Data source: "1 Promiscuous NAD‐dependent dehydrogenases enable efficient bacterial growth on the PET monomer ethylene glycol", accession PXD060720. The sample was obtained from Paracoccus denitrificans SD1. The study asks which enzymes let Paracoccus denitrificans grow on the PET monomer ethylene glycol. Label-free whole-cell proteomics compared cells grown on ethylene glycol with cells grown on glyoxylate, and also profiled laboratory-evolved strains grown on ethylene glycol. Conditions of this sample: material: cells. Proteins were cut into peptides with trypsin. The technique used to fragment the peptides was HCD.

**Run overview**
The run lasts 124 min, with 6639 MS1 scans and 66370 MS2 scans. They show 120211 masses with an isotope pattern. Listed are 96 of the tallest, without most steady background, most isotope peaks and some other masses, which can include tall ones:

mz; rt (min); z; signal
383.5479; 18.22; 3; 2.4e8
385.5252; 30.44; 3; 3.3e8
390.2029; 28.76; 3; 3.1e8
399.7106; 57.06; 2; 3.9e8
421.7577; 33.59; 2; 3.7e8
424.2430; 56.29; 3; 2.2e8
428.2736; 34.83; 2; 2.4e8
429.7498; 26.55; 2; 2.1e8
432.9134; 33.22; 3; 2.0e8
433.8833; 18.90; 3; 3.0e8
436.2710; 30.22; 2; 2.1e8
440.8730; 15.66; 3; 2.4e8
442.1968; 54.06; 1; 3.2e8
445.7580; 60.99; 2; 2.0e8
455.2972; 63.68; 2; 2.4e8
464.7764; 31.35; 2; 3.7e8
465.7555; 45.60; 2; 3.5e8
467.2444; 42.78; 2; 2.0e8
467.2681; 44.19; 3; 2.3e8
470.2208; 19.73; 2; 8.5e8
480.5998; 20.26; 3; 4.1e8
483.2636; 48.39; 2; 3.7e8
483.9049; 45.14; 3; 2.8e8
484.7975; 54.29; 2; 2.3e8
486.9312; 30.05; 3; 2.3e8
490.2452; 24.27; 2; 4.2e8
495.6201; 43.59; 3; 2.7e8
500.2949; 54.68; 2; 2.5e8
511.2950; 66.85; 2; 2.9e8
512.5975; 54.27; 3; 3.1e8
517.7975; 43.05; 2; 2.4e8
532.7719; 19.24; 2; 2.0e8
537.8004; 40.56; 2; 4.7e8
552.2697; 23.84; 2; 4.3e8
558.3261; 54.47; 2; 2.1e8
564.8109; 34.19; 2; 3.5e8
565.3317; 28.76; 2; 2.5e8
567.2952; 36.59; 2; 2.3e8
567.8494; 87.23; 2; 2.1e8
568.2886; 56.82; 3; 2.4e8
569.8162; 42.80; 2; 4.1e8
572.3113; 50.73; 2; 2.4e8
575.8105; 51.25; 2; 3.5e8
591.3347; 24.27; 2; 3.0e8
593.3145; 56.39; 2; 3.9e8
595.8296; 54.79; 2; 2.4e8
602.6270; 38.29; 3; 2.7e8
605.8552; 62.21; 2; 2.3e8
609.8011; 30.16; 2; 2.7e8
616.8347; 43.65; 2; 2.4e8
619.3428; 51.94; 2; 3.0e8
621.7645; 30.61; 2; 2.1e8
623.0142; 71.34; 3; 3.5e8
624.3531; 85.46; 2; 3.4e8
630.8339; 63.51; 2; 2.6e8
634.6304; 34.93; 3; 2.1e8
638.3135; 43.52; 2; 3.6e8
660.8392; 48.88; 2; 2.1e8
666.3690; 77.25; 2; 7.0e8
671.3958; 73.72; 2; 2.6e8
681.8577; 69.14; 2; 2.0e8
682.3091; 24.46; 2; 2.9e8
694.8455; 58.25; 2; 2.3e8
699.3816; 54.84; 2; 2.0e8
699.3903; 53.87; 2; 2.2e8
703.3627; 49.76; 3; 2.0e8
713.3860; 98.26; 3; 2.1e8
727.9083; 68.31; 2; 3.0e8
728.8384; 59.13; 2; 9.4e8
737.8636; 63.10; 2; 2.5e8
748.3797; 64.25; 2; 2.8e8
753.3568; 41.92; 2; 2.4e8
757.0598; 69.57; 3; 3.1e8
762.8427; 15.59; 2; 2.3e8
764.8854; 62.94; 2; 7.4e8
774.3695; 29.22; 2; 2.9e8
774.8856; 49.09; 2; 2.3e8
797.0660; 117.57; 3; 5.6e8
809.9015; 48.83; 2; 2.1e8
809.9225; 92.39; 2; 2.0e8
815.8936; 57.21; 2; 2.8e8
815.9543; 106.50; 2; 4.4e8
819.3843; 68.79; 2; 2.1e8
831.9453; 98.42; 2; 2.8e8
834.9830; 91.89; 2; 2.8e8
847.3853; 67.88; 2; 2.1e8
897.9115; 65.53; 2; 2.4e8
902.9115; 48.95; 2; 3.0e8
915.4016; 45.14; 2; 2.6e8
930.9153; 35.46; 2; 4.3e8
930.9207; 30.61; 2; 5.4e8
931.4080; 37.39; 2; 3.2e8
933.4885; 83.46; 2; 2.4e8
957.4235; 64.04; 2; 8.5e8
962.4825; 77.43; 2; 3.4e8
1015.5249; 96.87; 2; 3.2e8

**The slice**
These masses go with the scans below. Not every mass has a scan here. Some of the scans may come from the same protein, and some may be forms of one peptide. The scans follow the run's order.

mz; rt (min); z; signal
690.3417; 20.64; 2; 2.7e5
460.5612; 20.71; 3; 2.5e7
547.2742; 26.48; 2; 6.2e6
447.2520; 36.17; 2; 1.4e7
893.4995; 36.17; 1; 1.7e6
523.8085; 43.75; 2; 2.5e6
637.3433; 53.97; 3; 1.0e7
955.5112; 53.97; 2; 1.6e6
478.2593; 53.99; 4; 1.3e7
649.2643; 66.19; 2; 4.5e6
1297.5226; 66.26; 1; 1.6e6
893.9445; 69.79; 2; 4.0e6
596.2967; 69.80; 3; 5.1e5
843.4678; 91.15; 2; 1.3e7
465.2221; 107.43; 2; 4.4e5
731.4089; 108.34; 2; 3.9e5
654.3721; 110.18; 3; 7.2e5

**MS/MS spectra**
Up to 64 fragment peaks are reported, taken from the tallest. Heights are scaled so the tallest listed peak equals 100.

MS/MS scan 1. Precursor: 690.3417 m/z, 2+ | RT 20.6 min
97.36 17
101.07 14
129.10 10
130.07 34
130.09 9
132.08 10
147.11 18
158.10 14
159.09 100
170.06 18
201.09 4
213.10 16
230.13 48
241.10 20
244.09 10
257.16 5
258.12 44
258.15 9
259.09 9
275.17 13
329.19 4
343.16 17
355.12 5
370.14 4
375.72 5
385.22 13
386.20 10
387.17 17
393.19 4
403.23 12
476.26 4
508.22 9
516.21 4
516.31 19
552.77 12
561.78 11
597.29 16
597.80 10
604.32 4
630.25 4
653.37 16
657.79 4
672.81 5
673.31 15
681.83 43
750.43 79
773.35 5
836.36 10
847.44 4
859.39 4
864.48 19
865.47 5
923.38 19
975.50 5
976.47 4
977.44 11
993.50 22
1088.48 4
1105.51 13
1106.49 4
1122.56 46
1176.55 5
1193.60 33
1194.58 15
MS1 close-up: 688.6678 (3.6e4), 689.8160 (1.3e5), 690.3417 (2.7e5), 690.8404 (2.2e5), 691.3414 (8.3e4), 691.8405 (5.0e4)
Possible sequences:
1) WAEENPHLQQK: high
Fragment assignments: 101.07 is Imm-Q, 129.10 is y1-H2O+, 130.09 is y1-NH3+, 147.11 is y1+, 159.09 is Imm-W, 201.09 is internal AE, 230.13 is a2+, 244.09 is internal EN, 257.16 is y2-H2O+, 258.12 is b2+, 258.15 is y2-NH3+, 259.09 is internal EE, 275.17 is y2+, 375.72 is y6++, 385.22 is y3-H2O+, 386.20 is y3-NH3+, 387.17 is b3+, 403.23 is y3+, 476.26 is internal PHLQ, 516.21 is b4+, 516.31 is y4+, 552.77 is y9-H2O++, 561.78 is y9++, 597.29 is y10++, 604.32 is internal PHLQQ, 630.25 is b5+, 653.37 is y5+, 681.83 is p-NH3++, 750.43 is y6+, 847.44 is y7-NH3+, 975.50 is y8-H2O+, 977.44 is b8+, 993.50 is y8+, 1088.48 is b9-NH3+, 1105.51 is b9+, 1122.56 is y9+, 1176.55 is y10-NH3+, 1193.60 is y10+

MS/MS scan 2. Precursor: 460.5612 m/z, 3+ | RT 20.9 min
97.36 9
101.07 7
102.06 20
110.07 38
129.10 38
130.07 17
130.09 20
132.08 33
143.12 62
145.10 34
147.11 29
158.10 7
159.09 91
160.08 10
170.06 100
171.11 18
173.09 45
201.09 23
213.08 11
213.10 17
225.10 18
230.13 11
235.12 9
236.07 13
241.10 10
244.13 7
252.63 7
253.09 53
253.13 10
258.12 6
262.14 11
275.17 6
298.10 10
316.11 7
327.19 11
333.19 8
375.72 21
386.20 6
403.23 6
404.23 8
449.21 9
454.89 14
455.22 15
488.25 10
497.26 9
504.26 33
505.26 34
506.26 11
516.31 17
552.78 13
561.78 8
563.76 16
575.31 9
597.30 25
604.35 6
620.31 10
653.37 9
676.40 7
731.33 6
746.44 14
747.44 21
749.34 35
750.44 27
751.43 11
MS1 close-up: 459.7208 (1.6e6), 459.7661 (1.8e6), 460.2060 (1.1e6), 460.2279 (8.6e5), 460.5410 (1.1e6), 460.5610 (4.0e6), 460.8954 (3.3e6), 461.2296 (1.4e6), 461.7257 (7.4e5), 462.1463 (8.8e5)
Same neutral mass as scan 1, in a different charge state and at about the same time. Shared peaks include scan 1's y1+, y2+, y3+, y4+, y5+, y6++, y9++ and y10++.
Possible sequences:
1) WAEENPHLQQK: high
Fragment assignments: 101.07 is Imm-Q, 102.06 is Imm-E, 110.07 is Imm-H, 129.10 is y1-H2O+, 130.09 is y1-NH3+, 147.11 is y1+, 159.09 is Imm-W, 230.13 is a2+, 258.12 is b2+, 275.17 is y2+, 327.19 is y5++, 375.72 is y6++, 386.20 is y3-NH3+, 403.23 is y3+, 454.89 is p-NH3+++, 455.22 is p-NH3+++ 13C, 488.25 is y8-H2O++, 497.26 is y8++, 516.31 is y4+, 552.78 is y9-H2O++, 561.78 is y9++, 597.30 is y10++, 653.37 is y5+

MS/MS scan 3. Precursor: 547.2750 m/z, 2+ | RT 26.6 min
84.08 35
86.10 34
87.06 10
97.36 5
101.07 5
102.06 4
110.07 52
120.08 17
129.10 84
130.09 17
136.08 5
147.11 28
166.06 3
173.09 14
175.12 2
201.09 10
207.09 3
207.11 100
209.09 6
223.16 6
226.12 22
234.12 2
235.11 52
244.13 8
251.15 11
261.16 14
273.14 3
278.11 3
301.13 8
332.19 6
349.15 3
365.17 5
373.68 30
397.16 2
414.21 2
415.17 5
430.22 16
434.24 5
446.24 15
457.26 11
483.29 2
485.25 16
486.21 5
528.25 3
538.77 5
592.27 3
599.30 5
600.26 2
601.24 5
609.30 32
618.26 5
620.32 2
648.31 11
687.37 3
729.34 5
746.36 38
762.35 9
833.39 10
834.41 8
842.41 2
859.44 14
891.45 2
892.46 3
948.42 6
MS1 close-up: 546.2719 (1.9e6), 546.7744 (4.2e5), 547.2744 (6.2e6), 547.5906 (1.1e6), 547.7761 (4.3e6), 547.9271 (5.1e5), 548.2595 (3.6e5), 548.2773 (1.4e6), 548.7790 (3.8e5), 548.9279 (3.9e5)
Possible sequences:
1) SFLHYNANK: high
Fragment assignments: 84.08 is Imm-K-NH3, 86.10 is Imm-L/I, 87.06 is Imm-N, 110.07 is Imm-H, 120.08 is Imm-F, 129.10 is y1-H2O+, 130.09 is y1-NH3+, 136.08 is Imm-Y, 147.11 is y1+, 207.11 is a2+, 223.16 is internal LH-CO, 234.12 is b4-H2O++, 235.11 is b2+, 244.13 is y2-NH3+, 251.15 is internal LH, 261.16 is y2+, 273.14 is internal HY-CO, 278.11 is internal YN, 301.13 is internal HY, 332.19 is y3+, 349.15 is internal YNA, 365.17 is y6-NH3++, 373.68 is y6++, 414.21 is internal LHY, 415.17 is internal HYN, 430.22 is y7++, 446.24 is y4+, 457.26 is a4+, 485.25 is b4+, 486.21 is internal HYNA, 528.25 is internal LHYN, 538.77 is p-NH3++, 592.27 is y5-NH3+, 609.30 is y5+, 620.32 is a5+, 648.31 is b5+, 729.34 is y6-NH3+, 746.36 is y6+, 762.35 is b6+, 833.39 is b7+, 842.41 is y7-NH3+, 859.44 is y7+

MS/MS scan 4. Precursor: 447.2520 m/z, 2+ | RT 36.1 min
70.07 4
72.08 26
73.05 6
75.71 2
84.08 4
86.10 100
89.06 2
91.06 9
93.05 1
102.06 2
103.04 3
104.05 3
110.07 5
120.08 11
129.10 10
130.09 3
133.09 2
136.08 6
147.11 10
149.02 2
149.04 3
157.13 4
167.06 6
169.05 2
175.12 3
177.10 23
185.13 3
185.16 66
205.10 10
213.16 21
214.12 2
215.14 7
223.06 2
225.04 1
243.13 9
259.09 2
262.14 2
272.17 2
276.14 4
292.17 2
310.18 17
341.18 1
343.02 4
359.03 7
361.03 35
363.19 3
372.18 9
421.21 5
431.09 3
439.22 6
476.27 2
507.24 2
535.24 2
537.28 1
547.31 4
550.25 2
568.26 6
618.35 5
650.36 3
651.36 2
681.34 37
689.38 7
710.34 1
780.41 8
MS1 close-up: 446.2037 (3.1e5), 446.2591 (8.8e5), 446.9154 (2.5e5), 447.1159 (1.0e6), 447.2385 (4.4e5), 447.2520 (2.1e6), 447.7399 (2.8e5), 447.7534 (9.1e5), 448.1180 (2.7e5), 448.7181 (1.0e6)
Possible sequences:
1) LVLEEYK: high
Fragment assignments: 72.08 is Imm-V, 84.08 is Imm-K-NH3, 86.10 is Imm-L/I, 102.06 is Imm-E, 129.10 is y1-H2O+, 130.09 is y1-NH3+, 136.08 is Imm-Y, 147.11 is y1+, 185.16 is a2+, 213.16 is b2+, 215.14 is internal LE-CO, 243.13 is internal LE, 259.09 is internal EE, 292.17 is y2-H2O+, 310.18 is y2+, 341.18 is y5++, 372.18 is internal LEE, 421.21 is y3-H2O+, 439.22 is y3+, 535.24 is internal LEEY, 550.25 is y4-H2O+, 568.26 is y4+, 681.34 is y5+, 780.41 is y6+

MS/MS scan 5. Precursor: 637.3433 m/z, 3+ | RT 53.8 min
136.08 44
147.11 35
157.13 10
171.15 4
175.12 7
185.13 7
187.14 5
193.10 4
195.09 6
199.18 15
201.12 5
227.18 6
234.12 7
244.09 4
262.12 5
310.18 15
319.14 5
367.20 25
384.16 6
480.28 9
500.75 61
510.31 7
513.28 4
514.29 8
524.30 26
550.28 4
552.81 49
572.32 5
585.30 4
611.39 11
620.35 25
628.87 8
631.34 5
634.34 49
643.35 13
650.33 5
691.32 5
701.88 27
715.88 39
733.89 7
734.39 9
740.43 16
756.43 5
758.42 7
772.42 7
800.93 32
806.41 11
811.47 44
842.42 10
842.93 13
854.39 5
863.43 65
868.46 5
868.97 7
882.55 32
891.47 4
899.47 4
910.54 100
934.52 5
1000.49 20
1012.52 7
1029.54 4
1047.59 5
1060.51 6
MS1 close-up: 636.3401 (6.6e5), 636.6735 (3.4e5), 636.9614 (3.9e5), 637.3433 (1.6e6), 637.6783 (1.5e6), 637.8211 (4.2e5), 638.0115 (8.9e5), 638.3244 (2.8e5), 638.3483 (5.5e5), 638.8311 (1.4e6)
Possible sequences:
1) LIIRDEAVHGYYIGYK: high
Fragment assignments: 136.08 is Imm-Y, 147.11 is y1+, 195.09 is internal HG, 199.18 is a2+, 227.18 is b2+, 310.18 is y2+, 367.20 is y3+, 384.16 is internal GYY, 480.28 is y4+, 500.75 is y8++, 524.30 is b9++, 550.28 is y9++, 552.81 is b10++, 611.39 is b5+, 631.34 is p-H2O+++, 634.34 is b11++, 643.35 is y5+, 650.33 is y11++, 715.88 is b12++, 740.43 is b6+, 772.42 is b13++, 800.93 is b14++, 806.41 is y6+, 811.47 is b7+, 863.43 is y7+, 882.55 is a8+, 910.54 is b8+, 1000.49 is y8+, 1047.59 is b9+

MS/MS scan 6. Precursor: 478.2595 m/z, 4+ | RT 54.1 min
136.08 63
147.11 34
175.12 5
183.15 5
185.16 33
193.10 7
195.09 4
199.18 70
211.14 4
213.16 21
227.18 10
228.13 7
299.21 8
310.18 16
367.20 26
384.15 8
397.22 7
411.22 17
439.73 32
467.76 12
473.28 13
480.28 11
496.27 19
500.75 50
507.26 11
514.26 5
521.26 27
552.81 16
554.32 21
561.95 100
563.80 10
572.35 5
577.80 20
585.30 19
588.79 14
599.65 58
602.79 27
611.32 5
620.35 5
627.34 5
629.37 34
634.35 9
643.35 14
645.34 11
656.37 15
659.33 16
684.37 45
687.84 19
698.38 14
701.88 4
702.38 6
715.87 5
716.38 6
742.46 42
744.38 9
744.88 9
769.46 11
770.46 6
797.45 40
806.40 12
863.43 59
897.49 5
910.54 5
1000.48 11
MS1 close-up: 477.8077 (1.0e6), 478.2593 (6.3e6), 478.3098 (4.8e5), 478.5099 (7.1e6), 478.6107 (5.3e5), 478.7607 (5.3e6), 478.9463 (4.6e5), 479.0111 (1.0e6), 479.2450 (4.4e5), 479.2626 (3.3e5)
Same neutral mass as scan 5, at another charge and at about the same time. Shared peaks include that scan's y2+, y3+, y4+, y5+, y6+, y7+, y8+ and y8++.
Possible sequences:
1) LIIRDEAVHGYYIGYK: high
Fragment assignments: 136.08 is Imm-Y, 147.11 is y1+, 195.09 is internal HG, 199.18 is a2+, 227.18 is b2+, 310.18 is y2+, 367.20 is y3+, 384.15 is internal GYY, 480.28 is y4+, 500.75 is y8++, 514.26 is internal IRDE, 552.81 is b10++, 561.95 is y14+++, 599.65 is y15+++, 634.35 is b11++, 643.35 is y5+, 715.87 is b12++, 716.38 is b12++ 13C, 806.40 is y6+, 863.43 is y7+, 910.54 is b8+, 1000.48 is y8+
Another precursor seems to contribute: LVIGVAINR, charge 2, m/z 477.81; its peaks: 175.12 is y1+, 213.16 is b2+, 473.28 is y4+, 572.35 is y5+, 629.37 is y6+, 742.46 is y7+

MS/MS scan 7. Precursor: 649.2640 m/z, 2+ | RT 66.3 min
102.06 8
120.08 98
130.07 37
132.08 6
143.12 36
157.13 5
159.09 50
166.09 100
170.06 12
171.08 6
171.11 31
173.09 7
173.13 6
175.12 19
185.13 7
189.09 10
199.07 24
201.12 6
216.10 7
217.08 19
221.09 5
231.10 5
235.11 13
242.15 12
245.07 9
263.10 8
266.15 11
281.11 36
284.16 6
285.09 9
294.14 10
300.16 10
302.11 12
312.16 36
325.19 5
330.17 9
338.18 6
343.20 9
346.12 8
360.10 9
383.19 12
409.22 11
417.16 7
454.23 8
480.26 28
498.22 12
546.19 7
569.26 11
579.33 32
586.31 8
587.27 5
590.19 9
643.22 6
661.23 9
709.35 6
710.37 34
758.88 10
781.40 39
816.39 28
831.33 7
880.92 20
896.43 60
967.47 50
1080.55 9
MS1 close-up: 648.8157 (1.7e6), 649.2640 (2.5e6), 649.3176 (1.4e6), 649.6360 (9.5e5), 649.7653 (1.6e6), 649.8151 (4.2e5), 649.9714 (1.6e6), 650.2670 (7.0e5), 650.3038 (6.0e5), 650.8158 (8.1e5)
Possible sequences:
1) AVATEDEDWDF: high
Fragment assignments: 102.06 is Imm-E, 120.08 is Imm-F, 143.12 is a2+, 159.09 is Imm-W, 166.09 is y1+, 171.11 is b2+, 242.15 is b3+, 263.10 is y2-H2O+, 281.11 is y2+, 325.19 is b4-H2O+, 343.20 is b4+, 346.12 is internal TED, 360.10 is internal DED, 454.23 is b5-H2O+, 569.26 is b6-H2O+, 587.27 is b6+, 831.33 is b8+

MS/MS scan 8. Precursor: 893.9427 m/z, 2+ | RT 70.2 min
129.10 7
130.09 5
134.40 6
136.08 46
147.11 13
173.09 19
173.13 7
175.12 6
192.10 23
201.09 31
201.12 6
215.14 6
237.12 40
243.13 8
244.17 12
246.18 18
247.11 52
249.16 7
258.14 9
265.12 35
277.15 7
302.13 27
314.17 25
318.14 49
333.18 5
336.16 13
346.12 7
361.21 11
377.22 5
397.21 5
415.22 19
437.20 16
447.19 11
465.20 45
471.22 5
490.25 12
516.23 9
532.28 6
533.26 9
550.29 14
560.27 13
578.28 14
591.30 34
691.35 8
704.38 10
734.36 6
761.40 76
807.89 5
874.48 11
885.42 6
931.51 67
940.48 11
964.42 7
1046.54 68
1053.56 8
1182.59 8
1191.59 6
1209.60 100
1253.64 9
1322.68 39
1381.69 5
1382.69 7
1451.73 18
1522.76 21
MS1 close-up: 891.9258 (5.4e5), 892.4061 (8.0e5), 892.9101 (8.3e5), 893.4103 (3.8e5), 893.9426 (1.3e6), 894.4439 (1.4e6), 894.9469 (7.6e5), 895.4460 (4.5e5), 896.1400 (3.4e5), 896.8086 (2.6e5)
Possible sequences:
1) YTAELYDGIGLTEDVK: high
Fragment assignments: 129.10 is y1-H2O+, 130.09 is y1-NH3+, 136.08 is Imm-Y, 147.11 is y1+, 173.09 is internal TA, 201.09 is internal AE, 215.14 is internal LT, 237.12 is a2+, 243.13 is internal EL, 246.18 is y2+, 247.11 is b2-H2O+, 249.16 is internal LY-CO, 265.12 is b2+, 277.15 is internal LY, 302.13 is internal TAE, 314.17 is internal AEL, 318.14 is b3-H2O+, 336.16 is b3+, 346.12 is internal TED, 361.21 is y3+, 415.22 is internal TAEL, 437.20 is a4+, 447.19 is b4-H2O+, 465.20 is b4+, 490.25 is y4+, 550.29 is a5+, 560.27 is b5-H2O+, 578.28 is b5+, 591.30 is y5+, 704.38 is y6+, 761.40 is y7+, 874.48 is y8+, 885.42 is p-NH3++, 931.51 is y9+, 1046.54 is y10+, 1191.59 is y11-H2O+, 1209.60 is y11+, 1322.68 is y12+, 1451.73 is y13+, 1522.76 is y14+

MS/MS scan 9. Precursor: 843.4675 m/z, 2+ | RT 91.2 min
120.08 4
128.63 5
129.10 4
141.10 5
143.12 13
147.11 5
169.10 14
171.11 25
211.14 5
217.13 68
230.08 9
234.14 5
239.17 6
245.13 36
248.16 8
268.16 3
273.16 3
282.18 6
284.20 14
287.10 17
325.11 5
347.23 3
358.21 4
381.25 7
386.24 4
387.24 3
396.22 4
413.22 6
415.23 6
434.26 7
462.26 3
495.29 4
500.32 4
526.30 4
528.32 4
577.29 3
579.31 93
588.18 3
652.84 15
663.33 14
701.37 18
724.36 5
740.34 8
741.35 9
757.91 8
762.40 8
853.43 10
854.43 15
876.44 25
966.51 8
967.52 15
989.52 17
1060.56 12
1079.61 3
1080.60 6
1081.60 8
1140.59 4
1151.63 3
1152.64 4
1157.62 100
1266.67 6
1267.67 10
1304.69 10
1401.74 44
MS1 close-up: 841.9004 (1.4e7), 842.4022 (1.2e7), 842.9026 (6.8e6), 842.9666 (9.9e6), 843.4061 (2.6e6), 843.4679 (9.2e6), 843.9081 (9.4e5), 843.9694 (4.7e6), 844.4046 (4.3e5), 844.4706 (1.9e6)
Possible sequences: no reliable match
Seems to contain ions of: DNGMDALIIYDDLSK, charge 2, m/z 841.90; its peaks: 147.11 is y1+, 230.08 is b2+, 234.14 is y2+, 287.10 is b3+, 347.23 is y3+, 462.26 is y4+, 740.34 is y6+, 853.43 is y7+, 966.51 is y8+

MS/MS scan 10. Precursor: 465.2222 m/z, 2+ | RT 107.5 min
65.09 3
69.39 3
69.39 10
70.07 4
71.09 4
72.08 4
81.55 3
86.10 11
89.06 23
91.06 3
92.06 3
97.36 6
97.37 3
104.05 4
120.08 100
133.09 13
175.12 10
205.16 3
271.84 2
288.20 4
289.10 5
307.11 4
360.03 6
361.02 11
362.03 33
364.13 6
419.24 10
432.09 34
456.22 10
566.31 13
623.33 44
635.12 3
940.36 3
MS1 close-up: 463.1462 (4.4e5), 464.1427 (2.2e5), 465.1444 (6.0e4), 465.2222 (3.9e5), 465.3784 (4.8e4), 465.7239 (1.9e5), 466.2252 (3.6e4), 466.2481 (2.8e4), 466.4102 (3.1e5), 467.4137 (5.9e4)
Possible sequences: none found

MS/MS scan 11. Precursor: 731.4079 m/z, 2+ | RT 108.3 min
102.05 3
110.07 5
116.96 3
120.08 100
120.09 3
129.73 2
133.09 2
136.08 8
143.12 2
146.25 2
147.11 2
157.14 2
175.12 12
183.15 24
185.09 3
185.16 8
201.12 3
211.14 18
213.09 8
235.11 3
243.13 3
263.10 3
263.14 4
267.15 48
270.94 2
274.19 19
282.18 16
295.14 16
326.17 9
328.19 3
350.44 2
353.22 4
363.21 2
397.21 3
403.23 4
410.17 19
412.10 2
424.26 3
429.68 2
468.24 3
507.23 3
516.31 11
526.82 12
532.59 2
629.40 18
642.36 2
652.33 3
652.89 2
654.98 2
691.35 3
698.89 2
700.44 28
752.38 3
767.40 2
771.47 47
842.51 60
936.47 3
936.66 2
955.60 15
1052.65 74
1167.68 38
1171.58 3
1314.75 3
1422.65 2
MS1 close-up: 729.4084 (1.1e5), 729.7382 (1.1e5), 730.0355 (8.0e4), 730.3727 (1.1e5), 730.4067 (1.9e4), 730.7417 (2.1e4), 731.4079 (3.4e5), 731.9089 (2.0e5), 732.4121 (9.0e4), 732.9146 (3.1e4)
Possible sequences:
1) FFDPLAAALIEVR: high
Fragment assignments: 102.05 is Imm-E, 120.08 is Imm-F, 175.12 is y1+, 183.15 is internal PL-CO, 185.09 is internal DP-CO, 211.14 is internal PL, 213.09 is internal DP, 235.11 is internal FD-CO, 243.13 is internal IE, 263.10 is internal FD, 267.15 is a2+, 274.19 is y2+, 282.18 is internal PLA, 295.14 is b2+, 326.17 is internal DPL, 353.22 is internal PLAA, 397.21 is internal DPLA, 403.23 is y3+, 410.17 is b3+, 424.26 is internal PLAAA, 516.31 is y4+, 526.82 is y10++, 629.40 is y5+, 691.35 is b6+, 700.44 is y6+, 771.47 is y7+, 842.51 is y8+, 955.60 is y9+, 1052.65 is y10+, 1167.68 is y11+, 1314.75 is y12+

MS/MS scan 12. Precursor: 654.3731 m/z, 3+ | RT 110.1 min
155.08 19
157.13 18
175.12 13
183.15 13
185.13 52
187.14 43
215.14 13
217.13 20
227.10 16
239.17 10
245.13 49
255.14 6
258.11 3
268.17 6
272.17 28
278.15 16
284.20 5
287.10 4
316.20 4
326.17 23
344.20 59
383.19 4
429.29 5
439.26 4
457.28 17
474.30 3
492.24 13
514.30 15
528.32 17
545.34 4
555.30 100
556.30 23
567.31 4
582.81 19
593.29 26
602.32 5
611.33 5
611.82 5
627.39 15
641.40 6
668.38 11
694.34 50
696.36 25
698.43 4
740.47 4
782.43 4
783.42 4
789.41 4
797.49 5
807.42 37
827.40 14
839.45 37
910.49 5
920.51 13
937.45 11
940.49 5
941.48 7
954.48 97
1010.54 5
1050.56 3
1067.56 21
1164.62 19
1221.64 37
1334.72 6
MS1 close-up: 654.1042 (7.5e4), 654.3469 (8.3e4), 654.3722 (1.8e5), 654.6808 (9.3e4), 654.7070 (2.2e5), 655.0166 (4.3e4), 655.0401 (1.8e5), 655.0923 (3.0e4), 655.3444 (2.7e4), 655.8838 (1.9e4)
Possible sequences: not identified
Seems to contain ions of: TLPEVIQEMLLTTTSER, charge 3, m/z 654.35; its peaks: 175.12 is y1+, 215.14 is b2+, 492.24 is y4+, 593.29 is y5+, 694.34 is y6+, 807.42 is y7+, 910.49 is b8+, 920.51 is y8+

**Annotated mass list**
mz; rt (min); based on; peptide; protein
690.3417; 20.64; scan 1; WAEENPHLQQK; Ribonucleoside-diphosphate reductase subunit beta (A1BA98)
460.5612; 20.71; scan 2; WAEENPHLQQK; Ribonucleoside-diphosphate reductase subunit beta (A1BA98)
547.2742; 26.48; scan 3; SFLHYNANK; Ribonucleoside-diphosphate reductase subunit beta (A1BA98)
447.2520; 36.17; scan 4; LVLEEYK; Ribonucleoside-diphosphate reductase subunit beta (A1BA98)
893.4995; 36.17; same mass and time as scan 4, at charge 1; LVLEEYK; Ribonucleoside-diphosphate reductase subunit beta (A1BA98)
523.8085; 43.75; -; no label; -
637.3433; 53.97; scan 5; LIIRDEAVHGYYIGYK; Ribonucleoside-diphosphate reductase subunit beta (A1BA98)
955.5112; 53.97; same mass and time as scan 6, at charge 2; LIIRDEAVHGYYIGYK; Ribonucleoside-diphosphate reductase subunit beta (A1BA98)
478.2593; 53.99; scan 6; LIIRDEAVHGYYIGYK; Ribonucleoside-diphosphate reductase subunit beta (A1BA98)
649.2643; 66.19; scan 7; AVATEDEDWDF; Ribonucleoside-diphosphate reductase subunit beta (A1BA98)
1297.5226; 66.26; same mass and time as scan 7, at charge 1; AVATEDEDWDF; Ribonucleoside-diphosphate reductase subunit beta (A1BA98)
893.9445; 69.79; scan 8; YTAELYDGIGLTEDVK; Ribonucleoside-diphosphate reductase subunit beta (A1BA98)
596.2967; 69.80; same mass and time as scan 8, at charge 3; YTAELYDGIGLTEDVK; Ribonucleoside-diphosphate reductase subunit beta (A1BA98)
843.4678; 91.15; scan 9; no label; -
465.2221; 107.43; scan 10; no label; -
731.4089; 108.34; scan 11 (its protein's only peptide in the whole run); FFDPLAAALIEVR; TIGR02302 family protein (A1B3L7) (rests on one peptide)
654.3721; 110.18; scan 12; no label; -

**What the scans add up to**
- Scans 1, 2, 3, 4, 5, 6, 7 and 8: 6 peptides of Ribonucleoside-diphosphate reductase subunit beta (Pden_4378, A1BA98). These scans cover residues 134-144, 147-153, 198-213, 247-271 and 319-329 of its 329 residues.